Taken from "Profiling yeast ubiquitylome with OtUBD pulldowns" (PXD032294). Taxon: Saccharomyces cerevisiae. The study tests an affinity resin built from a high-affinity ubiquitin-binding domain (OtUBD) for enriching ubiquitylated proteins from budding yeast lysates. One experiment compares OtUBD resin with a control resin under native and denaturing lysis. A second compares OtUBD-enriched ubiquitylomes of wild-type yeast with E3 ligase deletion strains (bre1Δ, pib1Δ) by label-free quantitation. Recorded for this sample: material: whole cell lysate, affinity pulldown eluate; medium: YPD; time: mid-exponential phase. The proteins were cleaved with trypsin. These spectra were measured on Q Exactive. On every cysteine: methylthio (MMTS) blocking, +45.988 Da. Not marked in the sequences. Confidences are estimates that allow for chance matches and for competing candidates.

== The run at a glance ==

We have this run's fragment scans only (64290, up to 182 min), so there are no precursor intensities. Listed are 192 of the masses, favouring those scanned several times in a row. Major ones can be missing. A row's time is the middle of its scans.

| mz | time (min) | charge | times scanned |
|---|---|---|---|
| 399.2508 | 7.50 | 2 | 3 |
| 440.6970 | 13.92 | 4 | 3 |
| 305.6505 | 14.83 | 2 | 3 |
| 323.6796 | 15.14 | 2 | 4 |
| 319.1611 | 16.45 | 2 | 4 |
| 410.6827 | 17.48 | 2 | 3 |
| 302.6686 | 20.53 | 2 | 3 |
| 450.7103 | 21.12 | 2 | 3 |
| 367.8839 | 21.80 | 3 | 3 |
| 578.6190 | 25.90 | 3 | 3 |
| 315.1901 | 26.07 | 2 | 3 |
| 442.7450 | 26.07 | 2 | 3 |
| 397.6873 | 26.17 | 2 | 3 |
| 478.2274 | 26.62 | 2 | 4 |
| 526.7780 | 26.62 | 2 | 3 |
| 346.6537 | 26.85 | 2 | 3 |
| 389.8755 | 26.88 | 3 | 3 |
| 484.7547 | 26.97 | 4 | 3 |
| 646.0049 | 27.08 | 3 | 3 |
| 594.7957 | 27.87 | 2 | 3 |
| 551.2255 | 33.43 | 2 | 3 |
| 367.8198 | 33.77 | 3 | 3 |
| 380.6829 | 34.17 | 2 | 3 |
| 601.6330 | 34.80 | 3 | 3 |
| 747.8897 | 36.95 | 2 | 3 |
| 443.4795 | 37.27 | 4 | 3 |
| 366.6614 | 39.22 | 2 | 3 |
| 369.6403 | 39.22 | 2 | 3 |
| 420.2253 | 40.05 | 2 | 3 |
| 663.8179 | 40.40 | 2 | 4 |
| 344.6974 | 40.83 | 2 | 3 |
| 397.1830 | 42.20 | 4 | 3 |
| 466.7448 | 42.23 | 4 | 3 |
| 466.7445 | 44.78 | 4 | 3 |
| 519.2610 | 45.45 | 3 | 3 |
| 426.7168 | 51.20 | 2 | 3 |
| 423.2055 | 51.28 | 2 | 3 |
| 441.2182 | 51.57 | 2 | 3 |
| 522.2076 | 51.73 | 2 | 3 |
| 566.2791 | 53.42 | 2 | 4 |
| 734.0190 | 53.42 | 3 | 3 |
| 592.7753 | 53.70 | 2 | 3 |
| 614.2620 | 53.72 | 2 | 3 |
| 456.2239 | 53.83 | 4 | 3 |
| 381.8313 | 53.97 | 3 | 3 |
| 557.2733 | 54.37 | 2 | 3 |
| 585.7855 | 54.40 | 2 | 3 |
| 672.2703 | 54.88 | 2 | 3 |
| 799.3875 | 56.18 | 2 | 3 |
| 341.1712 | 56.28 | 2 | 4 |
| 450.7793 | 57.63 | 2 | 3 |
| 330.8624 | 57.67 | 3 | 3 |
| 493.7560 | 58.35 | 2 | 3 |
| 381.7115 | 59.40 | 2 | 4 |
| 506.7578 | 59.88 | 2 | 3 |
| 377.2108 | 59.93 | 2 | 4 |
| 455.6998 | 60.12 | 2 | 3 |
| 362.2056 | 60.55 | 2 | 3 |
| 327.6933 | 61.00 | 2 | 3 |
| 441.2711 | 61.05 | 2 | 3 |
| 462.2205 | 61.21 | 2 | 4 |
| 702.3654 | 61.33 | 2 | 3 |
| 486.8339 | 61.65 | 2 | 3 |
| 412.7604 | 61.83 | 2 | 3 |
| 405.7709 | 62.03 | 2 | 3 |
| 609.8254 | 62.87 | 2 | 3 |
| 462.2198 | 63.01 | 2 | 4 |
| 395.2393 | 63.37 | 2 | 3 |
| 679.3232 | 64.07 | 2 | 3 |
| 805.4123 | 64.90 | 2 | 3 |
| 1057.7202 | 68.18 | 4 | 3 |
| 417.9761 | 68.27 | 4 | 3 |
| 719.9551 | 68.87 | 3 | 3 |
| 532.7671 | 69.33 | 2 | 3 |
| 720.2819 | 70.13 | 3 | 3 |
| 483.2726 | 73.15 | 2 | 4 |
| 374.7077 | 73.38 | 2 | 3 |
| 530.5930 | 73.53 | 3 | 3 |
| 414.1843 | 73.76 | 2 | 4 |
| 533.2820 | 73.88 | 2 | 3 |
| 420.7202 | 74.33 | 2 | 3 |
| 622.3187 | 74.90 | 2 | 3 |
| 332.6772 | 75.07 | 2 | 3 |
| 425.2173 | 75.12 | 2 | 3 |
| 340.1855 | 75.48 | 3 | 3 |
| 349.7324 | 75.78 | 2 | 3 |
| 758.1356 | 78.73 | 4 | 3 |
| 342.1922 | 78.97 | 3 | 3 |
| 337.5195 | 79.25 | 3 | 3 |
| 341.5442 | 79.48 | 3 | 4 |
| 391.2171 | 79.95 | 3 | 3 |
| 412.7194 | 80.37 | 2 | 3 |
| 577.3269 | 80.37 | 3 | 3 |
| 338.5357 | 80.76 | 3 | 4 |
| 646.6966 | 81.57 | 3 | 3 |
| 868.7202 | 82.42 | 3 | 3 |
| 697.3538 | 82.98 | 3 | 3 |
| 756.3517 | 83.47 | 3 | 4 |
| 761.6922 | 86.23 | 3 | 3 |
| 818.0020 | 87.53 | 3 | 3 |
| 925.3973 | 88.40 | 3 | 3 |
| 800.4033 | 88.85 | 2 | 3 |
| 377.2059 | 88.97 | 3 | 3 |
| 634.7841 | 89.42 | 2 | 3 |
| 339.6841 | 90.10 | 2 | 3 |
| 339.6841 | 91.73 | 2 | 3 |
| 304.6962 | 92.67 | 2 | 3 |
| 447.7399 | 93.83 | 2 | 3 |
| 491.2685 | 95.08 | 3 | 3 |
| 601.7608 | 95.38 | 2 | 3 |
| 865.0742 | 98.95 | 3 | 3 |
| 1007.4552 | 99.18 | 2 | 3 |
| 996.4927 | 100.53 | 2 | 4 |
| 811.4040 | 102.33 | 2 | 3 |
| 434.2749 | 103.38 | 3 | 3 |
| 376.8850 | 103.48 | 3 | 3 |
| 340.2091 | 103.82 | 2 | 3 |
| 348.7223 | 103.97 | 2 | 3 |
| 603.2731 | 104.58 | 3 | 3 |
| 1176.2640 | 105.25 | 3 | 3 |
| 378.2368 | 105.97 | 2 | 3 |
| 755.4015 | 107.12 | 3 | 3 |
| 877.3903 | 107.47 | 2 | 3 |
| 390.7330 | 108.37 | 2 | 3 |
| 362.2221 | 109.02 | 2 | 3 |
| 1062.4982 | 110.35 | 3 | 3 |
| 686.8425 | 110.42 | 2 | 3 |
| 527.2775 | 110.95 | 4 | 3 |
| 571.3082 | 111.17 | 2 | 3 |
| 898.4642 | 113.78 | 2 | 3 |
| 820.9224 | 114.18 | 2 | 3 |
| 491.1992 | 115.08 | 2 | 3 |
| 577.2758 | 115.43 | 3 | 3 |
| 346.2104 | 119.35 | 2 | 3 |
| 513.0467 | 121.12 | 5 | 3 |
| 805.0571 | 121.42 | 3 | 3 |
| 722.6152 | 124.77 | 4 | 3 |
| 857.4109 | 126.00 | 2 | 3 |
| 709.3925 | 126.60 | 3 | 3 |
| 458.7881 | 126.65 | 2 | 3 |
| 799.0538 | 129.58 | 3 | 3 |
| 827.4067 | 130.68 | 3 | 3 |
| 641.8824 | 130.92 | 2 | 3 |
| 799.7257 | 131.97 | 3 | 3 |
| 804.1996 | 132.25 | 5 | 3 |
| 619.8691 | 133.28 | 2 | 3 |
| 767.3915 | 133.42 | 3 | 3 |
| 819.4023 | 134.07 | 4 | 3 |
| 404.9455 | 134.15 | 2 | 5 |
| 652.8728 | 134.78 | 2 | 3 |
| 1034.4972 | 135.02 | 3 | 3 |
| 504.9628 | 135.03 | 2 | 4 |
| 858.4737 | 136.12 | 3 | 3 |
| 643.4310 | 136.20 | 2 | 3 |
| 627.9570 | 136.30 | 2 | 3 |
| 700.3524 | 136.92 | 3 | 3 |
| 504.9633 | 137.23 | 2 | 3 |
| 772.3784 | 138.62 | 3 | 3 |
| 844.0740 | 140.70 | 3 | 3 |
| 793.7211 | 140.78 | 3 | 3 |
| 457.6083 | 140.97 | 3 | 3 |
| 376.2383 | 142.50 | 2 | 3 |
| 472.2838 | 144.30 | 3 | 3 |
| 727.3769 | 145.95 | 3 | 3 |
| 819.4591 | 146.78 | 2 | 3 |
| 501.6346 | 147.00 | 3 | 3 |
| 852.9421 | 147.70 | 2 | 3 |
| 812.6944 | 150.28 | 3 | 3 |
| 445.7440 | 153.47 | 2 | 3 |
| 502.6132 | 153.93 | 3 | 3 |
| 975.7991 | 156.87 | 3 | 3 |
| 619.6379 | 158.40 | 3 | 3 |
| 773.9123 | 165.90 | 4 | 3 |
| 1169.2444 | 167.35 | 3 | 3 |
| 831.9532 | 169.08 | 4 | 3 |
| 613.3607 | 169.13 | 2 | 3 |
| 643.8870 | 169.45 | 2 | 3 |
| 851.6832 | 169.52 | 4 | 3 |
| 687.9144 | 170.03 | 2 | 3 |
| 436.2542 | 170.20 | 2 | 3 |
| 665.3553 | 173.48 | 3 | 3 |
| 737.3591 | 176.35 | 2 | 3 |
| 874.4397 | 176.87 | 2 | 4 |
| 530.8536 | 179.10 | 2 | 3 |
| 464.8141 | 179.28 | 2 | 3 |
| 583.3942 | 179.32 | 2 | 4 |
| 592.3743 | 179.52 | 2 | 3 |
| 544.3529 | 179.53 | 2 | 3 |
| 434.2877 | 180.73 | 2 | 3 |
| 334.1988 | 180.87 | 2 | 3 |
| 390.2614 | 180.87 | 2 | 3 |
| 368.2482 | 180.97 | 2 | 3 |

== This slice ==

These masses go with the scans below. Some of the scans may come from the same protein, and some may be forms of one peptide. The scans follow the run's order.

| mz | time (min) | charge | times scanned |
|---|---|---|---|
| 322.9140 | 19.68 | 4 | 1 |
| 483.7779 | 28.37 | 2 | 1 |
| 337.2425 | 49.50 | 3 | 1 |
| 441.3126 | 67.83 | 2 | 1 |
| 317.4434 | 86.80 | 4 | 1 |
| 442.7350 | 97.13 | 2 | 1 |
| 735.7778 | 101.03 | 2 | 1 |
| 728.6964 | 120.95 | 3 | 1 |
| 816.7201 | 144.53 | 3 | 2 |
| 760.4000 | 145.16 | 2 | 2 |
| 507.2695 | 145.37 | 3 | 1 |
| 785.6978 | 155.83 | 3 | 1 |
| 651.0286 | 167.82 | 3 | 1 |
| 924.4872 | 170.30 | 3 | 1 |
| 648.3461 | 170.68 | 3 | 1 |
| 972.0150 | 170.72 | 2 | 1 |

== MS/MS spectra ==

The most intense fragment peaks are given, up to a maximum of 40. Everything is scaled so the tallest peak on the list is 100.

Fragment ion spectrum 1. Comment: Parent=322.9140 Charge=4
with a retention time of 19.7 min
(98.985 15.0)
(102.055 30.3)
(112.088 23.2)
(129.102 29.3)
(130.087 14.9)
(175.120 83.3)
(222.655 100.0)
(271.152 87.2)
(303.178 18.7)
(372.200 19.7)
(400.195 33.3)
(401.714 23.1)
Possible sequences:
1. RNESNEDIRR 0.99
From: ADP-ribosylation factor guanine nucleotide-exchange factor SEC7 (SEC7, P11075)
Peak assignments:
102.055	Imm-E
112.088	Imm-R-NH3
175.120	y1
222.655	y3(2+)
271.152	b2
372.200	a3
400.195	b3
401.714	y6(2+)

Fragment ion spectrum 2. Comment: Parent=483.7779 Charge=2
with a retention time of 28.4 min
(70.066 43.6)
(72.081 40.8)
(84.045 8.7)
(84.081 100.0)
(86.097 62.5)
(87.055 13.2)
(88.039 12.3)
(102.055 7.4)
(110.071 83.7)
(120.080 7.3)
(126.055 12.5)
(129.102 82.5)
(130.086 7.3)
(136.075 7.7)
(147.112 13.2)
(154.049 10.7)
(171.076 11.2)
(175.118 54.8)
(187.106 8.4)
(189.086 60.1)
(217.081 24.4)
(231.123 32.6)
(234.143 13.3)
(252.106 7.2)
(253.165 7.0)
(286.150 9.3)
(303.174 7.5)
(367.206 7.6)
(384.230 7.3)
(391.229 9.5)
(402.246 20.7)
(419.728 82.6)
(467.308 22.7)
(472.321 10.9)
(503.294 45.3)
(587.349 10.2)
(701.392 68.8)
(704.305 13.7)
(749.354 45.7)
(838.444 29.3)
Possible sequences:
1. KHNDALLR 0.99
From: ADP-ribosylation factor guanine nucleotide-exchange factor SEC7 (SEC7, P11075)
Peak assignments:
84.081	Imm-K-NH3
86.097	Imm-L/I
87.055	Imm-N
88.039	Imm-D
110.071	Imm-H
175.118	y1
419.728	y7(2+)
472.321	y4
587.349	y5
701.392	y6
838.444	y7

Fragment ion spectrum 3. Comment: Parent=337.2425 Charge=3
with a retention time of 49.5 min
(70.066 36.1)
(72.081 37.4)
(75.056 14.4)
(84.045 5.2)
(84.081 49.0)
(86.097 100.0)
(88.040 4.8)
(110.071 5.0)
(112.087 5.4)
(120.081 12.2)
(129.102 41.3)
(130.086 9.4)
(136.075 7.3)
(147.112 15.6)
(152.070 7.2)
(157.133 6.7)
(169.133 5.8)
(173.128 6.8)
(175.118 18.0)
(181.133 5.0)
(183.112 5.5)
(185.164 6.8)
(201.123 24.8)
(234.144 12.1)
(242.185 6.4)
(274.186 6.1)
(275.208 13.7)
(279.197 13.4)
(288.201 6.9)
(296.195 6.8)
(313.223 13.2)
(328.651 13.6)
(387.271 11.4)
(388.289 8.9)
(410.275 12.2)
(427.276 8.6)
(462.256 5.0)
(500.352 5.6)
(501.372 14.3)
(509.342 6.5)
Possible sequences:
1. KAIPVLIKK 0.99
From: ADP-ribosylation factor guanine nucleotide-exchange factor SEC7 (SEC7, P11075)
Peak assignments:
70.066	Imm-P
72.081	Imm-V
84.081	Imm-K-NH3
86.097	Imm-L/I
129.102	y1-H2O
130.086	y1-NH3
147.112	y1
183.112	b2-NH3
242.185	internal-IK
275.208	y2
296.195	b3-NH3
313.223	b3
388.289	y3
410.275	b4
501.372	y4
509.342	b5

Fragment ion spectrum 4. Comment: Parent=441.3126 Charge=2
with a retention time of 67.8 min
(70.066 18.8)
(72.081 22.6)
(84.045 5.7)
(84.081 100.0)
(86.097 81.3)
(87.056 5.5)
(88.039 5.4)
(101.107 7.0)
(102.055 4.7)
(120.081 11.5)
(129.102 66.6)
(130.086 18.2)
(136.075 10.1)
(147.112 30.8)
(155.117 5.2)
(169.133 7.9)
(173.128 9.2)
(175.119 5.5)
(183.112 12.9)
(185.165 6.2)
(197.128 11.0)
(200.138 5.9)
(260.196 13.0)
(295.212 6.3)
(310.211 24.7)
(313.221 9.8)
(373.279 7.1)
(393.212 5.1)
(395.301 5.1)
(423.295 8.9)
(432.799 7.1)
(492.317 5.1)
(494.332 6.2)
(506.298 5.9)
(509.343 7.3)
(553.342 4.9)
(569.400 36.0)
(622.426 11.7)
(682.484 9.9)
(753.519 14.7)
Against scan 3, this peptide measures about 128.10 Da lighter. Recurring here: scan 3's b3, b5 and y1. Shifted by that mass: scan 3's y3 to 260.196 (y2 here), y4 to 373.279 (y3 here).
Possible sequences:
1. KAIPVLIK 0.99
From: ADP-ribosylation factor guanine nucleotide-exchange factor SEC7 (SEC7, P11075)
Peak assignments:
70.066	Imm-P
72.081	Imm-V
84.081	Imm-K-NH3
86.097	Imm-L/I
101.107	a1
129.102	y1-H2O
130.086	y1-NH3
147.112	y1
183.112	b2-NH3
197.128	b4-NH3(2+)
200.138	b2
260.196	y2
295.212	b3-H2O
310.211	internal-IPV
313.221	b3
373.279	y3
423.295	internal-IPVL
432.799	parent-NH3(2+)
492.317	b5-NH3
509.343	b5
569.400	y5
622.426	b6
682.484	y6
753.519	y7

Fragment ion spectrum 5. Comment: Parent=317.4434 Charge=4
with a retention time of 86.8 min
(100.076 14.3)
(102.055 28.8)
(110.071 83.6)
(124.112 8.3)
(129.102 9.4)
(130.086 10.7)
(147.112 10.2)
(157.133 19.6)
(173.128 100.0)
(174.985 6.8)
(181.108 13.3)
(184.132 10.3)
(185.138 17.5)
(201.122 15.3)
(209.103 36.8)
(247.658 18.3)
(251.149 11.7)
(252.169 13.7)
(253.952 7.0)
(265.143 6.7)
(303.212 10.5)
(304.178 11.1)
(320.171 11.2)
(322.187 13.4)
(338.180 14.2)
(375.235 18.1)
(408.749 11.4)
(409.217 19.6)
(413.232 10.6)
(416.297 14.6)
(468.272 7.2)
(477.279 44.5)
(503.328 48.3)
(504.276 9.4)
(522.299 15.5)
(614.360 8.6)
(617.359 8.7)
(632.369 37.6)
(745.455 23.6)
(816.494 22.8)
Possible sequences:
1. LSLHALESLRK 0.99
From: ADP-ribosylation factor guanine nucleotide-exchange factor SEC7 (SEC7, P11075)
Peak assignments:
102.055	Imm-E
110.071	Imm-H
129.102	y1-H2O
130.086	y1-NH3
147.112	y1
173.128	a2
181.108	internal-HA-CO
201.122	b2
209.103	internal-HA
251.149	internal-LH
252.169	y4(2+)
303.212	y2
320.171	internal-SLH-H2O
322.187	internal-LHA
338.180	internal-SLH
408.749	y7(2+)
409.217	internal-SLHA
416.297	y3
468.272	y8-H2O(2+)
477.279	y8(2+)
503.328	y4
522.299	b5
614.360	y5-H2O
632.369	y5
745.455	y6
816.494	y7

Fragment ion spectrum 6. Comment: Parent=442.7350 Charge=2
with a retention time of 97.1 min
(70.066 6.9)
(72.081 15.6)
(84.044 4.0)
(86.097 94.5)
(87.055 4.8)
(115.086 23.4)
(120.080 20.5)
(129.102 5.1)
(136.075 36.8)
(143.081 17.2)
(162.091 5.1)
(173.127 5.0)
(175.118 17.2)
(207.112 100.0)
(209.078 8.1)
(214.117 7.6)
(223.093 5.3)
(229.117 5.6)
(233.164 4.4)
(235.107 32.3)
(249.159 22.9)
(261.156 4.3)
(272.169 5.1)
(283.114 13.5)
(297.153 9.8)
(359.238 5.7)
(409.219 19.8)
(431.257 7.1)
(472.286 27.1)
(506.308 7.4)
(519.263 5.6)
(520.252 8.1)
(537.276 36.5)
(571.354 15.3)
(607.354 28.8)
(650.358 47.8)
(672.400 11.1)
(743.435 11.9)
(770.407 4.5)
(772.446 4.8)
Possible sequences:
1. SFLQSFR 0.98
From: ADP-ribosylation factor guanine nucleotide-exchange factor SEC7 (SEC7, P11075)
Peak assignments:
84.044	Imm-Q-NH3
86.097	Imm-L/I
120.080	Imm-F
175.118	y1
207.112	a2
235.107	b2
409.219	y3
519.263	y4-H2O
520.252	y4-NH3
537.276	y4
650.358	y5

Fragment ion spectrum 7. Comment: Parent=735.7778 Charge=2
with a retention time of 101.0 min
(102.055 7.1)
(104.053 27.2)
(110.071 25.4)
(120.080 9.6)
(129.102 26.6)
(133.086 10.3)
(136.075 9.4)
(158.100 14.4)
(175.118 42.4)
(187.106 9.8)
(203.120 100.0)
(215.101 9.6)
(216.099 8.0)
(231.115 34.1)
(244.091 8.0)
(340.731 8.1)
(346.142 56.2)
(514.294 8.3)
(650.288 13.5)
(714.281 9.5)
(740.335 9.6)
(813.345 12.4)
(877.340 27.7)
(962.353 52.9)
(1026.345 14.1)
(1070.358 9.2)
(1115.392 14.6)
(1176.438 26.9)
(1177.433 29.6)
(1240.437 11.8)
Possible sequences:
1. MVDVCYYNM[Oxidation]DR 0.99
From: ADP-ribosylation factor guanine nucleotide-exchange factor SEC7 (SEC7, P11075)
Peak assignments:
104.053	Imm-M
136.075	Imm-Y
175.118	y1
187.106	internal-VD-CO
203.120	a2
215.101	internal-VD
231.115	b2
346.142	b3
650.288	y5-CH4SO
714.281	y5
813.345	y6-CH4SO
877.340	y6
1026.345	y7
1176.438	y9-CH4SO
1177.433	y9-CH4SO 13C
1240.437	y9

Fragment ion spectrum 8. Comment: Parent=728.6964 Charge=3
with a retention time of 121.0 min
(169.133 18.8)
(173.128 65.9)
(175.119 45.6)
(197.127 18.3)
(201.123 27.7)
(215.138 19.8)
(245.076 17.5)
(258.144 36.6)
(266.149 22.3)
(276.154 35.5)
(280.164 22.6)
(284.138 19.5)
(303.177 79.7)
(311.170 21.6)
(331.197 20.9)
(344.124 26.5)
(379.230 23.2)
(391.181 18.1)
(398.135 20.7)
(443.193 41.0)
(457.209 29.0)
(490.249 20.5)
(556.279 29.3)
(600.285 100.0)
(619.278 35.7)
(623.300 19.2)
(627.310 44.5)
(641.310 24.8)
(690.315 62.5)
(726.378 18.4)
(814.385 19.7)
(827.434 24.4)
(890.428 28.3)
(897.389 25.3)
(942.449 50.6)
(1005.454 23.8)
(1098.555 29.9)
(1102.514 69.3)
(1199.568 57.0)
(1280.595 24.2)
Possible sequences:
1. SLDETLLVNPPDSLASNDQR 0.90
From: ADP-ribosylation factor guanine nucleotide-exchange factor SEC7 (SEC7, P11075)
Peak assignments:
173.128	a2
175.119	y1
197.127	internal-TL-H2O
201.123	b2
215.138	internal-TL
245.076	internal-DE
303.177	y2
311.170	internal-VNP
600.285	y11(2+)
619.278	y5
641.310	b6-H2O
690.315	y6
890.428	y8
1005.454	y9
1102.514	y10
1199.568	y11

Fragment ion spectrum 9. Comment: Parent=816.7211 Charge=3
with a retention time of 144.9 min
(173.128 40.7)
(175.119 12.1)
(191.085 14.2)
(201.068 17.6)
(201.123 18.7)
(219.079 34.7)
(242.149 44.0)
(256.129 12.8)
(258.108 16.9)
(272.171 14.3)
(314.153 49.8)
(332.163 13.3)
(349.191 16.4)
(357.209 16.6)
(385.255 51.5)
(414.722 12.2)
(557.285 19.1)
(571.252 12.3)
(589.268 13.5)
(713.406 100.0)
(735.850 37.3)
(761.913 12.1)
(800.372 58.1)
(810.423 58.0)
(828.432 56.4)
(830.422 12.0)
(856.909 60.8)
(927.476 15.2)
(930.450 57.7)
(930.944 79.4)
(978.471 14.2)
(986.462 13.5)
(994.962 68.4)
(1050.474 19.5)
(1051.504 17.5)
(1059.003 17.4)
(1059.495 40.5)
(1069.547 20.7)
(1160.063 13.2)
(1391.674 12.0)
Possible sequences:
1. MSLQEFLENNEGIDN[Deamidated]GRDLPR 0.99
From: ADP-ribosylation factor guanine nucleotide-exchange factor SEC7 (SEC7, P11075)
Peak assignments:
173.128	internal-SL-CO
175.119	y1
191.085	a2
201.068	b2-H2O
201.123	internal-SL
219.079	b2
242.149	internal-LQ
258.108	internal-QE
272.171	y2
314.153	b3-H2O
332.163	b3
357.209	y6(2+)
385.255	y3
414.722	y7(2+)
557.285	y10(2+)
571.252	b5-H2O
589.268	b5
713.406	y6
735.850	y13(2+)
800.372	y14(2+)
810.423	y7-H2O
828.432	y7
856.909	y15(2+)
930.450	y16(2+)
930.944	y16(2+) 13C
978.471	b8
986.462	y17-NH3(2+)
994.962	y17(2+)
1050.474	y18-NH3(2+)
1059.003	y18(2+)

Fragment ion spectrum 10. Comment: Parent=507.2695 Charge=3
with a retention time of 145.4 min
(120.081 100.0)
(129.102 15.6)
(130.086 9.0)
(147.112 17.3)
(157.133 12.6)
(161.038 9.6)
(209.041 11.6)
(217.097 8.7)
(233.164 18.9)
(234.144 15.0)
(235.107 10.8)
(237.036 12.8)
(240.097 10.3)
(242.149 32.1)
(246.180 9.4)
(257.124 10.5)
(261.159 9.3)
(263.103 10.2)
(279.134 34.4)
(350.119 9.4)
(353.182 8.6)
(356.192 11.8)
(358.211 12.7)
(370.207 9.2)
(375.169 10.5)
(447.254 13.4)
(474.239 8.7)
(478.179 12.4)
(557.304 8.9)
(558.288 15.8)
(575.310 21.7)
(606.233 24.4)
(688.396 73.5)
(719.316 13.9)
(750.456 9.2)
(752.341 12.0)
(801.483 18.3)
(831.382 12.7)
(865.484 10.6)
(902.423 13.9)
Possible sequences:
1. SCLQQLILQNVSK 0.99
From: ADP-ribosylation factor guanine nucleotide-exchange factor SEC7 (SEC7, P11075)
Peak assignments:
129.102	y1-H2O
130.086	y1-NH3
147.112	y1
209.041	a2
234.144	y2
237.036	b2
242.149	internal-LQ
257.124	internal-QQ
350.119	b3
356.192	internal-LQN
370.207	internal-LQQ
447.254	y4
478.179	b4
557.304	y5-H2O
558.288	y5-NH3
575.310	y5
606.233	b5
688.396	y6
719.316	b6
801.483	y7

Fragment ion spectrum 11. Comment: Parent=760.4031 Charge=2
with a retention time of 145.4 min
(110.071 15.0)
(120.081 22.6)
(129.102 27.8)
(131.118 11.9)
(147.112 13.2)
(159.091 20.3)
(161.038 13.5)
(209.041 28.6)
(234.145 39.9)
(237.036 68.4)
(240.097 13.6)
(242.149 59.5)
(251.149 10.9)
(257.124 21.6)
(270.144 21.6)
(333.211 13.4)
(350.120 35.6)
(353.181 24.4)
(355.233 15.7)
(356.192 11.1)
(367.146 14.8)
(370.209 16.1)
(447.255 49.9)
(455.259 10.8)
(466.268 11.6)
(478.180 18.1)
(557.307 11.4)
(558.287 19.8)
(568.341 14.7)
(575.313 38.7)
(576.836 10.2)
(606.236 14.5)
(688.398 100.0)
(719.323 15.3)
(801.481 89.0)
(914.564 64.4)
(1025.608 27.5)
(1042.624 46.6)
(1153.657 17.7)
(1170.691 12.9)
The same neutral mass as scan 10, at another charge and at about the same time. Recurring here: scan 10's b5, b6, y1, y2, y4, y5, y6 and y7.
Possible sequences:
1. SCLQQLILQNVSK 0.99
From: ADP-ribosylation factor guanine nucleotide-exchange factor SEC7 (SEC7, P11075)
Peak assignments:
129.102	y1-H2O
147.112	y1
209.041	a2
234.145	y2
237.036	b2
242.149	internal-LQ
257.124	internal-QQ
333.211	y3
350.120	b3
355.233	internal-QLI
356.192	internal-LQN
370.209	internal-LQQ
447.255	y4
455.259	internal-LQNV
478.180	b4
557.307	y5-H2O
558.287	y5-NH3
575.313	y5
576.836	y10-H2O(2+)
606.236	b5
688.398	y6
719.323	b6
801.481	y7
914.564	y8
1042.624	y9
1153.657	y10-NH3
1170.691	y10

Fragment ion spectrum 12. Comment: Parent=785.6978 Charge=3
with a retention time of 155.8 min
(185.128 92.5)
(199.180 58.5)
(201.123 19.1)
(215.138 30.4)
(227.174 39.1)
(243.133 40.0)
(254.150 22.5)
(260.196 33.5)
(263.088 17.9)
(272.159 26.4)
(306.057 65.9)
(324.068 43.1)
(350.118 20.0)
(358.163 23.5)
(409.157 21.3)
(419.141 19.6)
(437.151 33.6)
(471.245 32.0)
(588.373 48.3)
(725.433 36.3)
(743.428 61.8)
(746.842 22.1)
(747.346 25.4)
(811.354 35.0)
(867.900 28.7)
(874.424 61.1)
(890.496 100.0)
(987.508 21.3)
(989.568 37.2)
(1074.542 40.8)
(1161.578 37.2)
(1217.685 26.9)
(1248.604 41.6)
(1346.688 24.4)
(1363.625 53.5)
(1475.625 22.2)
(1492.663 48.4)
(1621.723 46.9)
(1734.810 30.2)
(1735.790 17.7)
Possible sequences:
1. ALSSCILEEDSSSLCHGASLLK 0.99
From: ADP-ribosylation factor guanine nucleotide-exchange factor SEC7 (SEC7, P11075)
Peak assignments:
185.128	b2
199.180	internal-IL-CO
201.123	internal-LS
215.138	internal-LE-CO
227.174	internal-IL
243.133	internal-LE
254.150	b3-H2O
260.196	y2
263.088	internal-CI
272.159	b3
306.057	internal-SSC-H2O
324.068	internal-SSC
350.118	internal-SCI
419.141	internal-EDSS
437.151	internal-LSSC
588.373	y6
725.433	y7
746.842	y14(2+)
747.346	y14(2+) 13C
811.354	y15(2+)
867.900	y16(2+)
874.424	y8
987.508	y9
1074.542	y10
1161.578	y11
1248.604	y12
1363.625	y13
1475.625	y14-NH3
1492.663	y14
1621.723	y15
1734.810	y16

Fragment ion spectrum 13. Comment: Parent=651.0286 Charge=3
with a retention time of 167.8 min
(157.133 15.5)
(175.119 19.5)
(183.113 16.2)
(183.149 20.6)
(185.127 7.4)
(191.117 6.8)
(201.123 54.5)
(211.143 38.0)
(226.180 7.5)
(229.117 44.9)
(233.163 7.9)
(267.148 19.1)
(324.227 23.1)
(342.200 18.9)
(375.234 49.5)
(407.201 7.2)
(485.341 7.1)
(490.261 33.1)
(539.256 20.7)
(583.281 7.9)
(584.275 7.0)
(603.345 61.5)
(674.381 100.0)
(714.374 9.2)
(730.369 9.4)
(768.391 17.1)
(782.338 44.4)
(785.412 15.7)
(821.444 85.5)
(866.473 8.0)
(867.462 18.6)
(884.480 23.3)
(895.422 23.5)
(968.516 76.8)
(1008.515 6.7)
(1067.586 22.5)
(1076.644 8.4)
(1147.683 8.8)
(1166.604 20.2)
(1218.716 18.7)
Possible sequences:
1. IATNSNLAVVFFAIDSLR 0.99
From: ADP-ribosylation factor guanine nucleotide-exchange factor SEC7 (SEC7, P11075)
Peak assignments:
157.133	a2
175.119	y1
183.113	internal-SL-H2O
185.127	b2
201.123	internal-SL
229.117	internal-ID
375.234	y3
490.261	y4
583.281	b6-H2O
603.345	y5
674.381	y6
714.374	b7
768.391	b8-NH3
785.412	b8
821.444	y7
866.473	b9-H2O
867.462	b9-NH3
884.480	b9
968.516	y8
1067.586	y9
Probably co-isolated: LFADVTTVLPLIVAATFASGKPIKK, 4+, precursor 650.89. Ions: y4 485.341, y10 1076.644, y11 1147.683, y12 1218.716

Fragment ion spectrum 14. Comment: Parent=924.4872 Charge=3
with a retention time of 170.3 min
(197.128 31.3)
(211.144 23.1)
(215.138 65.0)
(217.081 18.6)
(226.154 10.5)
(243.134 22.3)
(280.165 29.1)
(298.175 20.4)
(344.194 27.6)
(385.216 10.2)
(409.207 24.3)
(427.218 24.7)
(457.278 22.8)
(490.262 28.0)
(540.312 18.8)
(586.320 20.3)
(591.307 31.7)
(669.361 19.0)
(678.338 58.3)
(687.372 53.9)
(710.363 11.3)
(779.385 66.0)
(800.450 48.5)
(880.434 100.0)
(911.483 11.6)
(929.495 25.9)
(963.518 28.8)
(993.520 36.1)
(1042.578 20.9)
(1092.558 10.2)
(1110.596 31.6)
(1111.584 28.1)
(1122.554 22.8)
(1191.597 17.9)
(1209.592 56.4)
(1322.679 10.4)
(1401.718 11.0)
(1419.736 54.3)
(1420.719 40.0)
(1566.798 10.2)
Possible sequences:
1. EIPVFLTEIYFPISELTTSTSQQK 0.90
From: ADP-ribosylation factor guanine nucleotide-exchange factor SEC7 (SEC7, P11075)
Peak assignments:
197.128	internal-PV
211.144	internal-IP
215.138	a2
217.081	internal-SE
243.134	b2
280.165	internal-PIS-H2O
298.175	internal-PIS
344.194	internal-PVF
385.216	y3-H2O
427.218	internal-PISE
457.278	internal-IPVF
490.262	y4
586.320	b5
591.307	y5
678.338	y6
687.372	internal-PVFLTE
710.363	y13(2+)
779.385	y7
800.450	b7
880.434	y8
911.483	b8-H2O
929.495	b8
993.520	y9
1042.578	b9
1122.554	y10
1191.597	y11-H2O
1209.592	y11
1322.679	y12
1401.718	y13-H2O
1419.736	y13
1566.798	y14

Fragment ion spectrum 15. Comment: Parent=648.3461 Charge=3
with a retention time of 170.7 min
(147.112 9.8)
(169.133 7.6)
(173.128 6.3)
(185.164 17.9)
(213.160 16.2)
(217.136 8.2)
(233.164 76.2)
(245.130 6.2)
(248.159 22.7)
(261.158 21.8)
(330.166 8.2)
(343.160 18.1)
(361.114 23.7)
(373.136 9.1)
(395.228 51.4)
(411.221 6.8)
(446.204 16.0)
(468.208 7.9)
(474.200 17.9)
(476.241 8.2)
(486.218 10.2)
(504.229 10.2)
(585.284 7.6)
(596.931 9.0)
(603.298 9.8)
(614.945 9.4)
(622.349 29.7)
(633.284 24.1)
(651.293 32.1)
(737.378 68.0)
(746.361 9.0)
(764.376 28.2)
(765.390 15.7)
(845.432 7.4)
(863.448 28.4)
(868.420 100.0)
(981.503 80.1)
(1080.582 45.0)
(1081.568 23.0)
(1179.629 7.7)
Possible sequences:
1. FISSSELVVLMDNIFTK 0.99
From: ADP-ribosylation factor guanine nucleotide-exchange factor SEC7 (SEC7, P11075)
Peak assignments:
147.112	y1
185.164	internal-LV-CO
213.160	internal-LV
217.136	internal-LM-CO
233.164	a2
245.130	internal-LM
248.159	y2
261.158	b2
330.166	internal-SEL
343.160	internal-DNI
361.114	internal-MDN
395.228	y3
474.200	internal-LMDN
622.349	y5
633.284	b6-H2O
651.293	b6
737.378	y6
746.361	b7-H2O
764.376	b7
845.432	b8-H2O
863.448	b8
868.420	y7
981.503	y8
1080.582	y9
1179.629	y10

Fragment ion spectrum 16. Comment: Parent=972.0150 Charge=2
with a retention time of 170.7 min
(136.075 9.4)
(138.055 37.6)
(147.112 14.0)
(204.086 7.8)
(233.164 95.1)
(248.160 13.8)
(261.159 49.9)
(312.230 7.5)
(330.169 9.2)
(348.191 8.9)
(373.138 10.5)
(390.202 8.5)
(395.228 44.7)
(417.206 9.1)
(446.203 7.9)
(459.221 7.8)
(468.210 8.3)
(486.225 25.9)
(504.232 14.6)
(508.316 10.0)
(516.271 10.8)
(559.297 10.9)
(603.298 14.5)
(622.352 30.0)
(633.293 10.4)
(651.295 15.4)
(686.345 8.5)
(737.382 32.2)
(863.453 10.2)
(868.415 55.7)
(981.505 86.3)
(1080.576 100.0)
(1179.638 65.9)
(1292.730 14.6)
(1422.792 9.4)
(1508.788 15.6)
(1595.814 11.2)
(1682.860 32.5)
Same neutral mass as scan 15, in a different charge state and at about the same time. The peaks in common include that scan's y2, y3, y5, y6, y7, y8, y9 and y10.
Possible sequences:
1. FISSSELVVLMDNIFTK 0.99
From: ADP-ribosylation factor guanine nucleotide-exchange factor SEC7 (SEC7, P11075)
Peak assignments:
147.112	y1
233.164	a2
248.160	y2
261.159	b2
348.191	b3
395.228	y3
417.206	b4-H2O
508.316	y4
622.352	y5
633.293	b6-H2O
651.295	b6
737.382	y6
863.453	b8
868.415	y7
981.505	y8
1080.576	y9
1179.638	y10
1292.730	y11
1508.788	y13
1595.814	y14
1682.860	y15

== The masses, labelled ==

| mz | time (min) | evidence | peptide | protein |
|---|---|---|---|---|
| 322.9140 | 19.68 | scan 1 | RNESNEDIRR | SEC7 |
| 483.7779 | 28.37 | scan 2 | KHNDALLR | SEC7 |
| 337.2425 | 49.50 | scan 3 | KAIPVLIKK | SEC7 |
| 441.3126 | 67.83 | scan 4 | KAIPVLIK | SEC7 |
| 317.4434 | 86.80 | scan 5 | LSLHALESLRK | SEC7 |
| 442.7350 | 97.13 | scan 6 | SFLQSFR | SEC7 |
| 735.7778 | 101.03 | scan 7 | MVDVCYYNM[Oxidation]DR | SEC7 |
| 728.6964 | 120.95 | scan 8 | SLDETLLVNPPDSLASNDQR | SEC7 |
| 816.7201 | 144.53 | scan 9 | MSLQEFLENNEGIDN[Deamidated]GRDLPR | SEC7 |
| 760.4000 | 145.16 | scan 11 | SCLQQLILQNVSK | SEC7 |
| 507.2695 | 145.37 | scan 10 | SCLQQLILQNVSK | SEC7 |
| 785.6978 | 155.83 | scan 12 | ALSSCILEEDSSSLCHGASLLK | SEC7 |
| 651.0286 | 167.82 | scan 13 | IATNSNLAVVFFAIDSLR | SEC7 |
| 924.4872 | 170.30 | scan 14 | EIPVFLTEIYFPISELTTSTSQQK | SEC7 |
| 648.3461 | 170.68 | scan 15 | FISSSELVVLMDNIFTK | SEC7 |
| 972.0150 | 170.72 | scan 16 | FISSSELVVLMDNIFTK | SEC7 |

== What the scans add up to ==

- Scans 1, 2, 3, 4, 5, 6, 7, 8, 9, 10, 11, 12, 13, 14, 15 and 16: 14 peptides of ADP-ribosylation factor guanine nucleotide-exchange factor SEC7 (SEC7, P11075). These scans cover residues 307-326, 369-390, 607-630, 844-852, 913-919, 975-995, 1261-1277, 1318-1328, 1347-1364, 1488-1498, 1519-1526, 1662-1674 and 1801-1810 of its 2009 residues.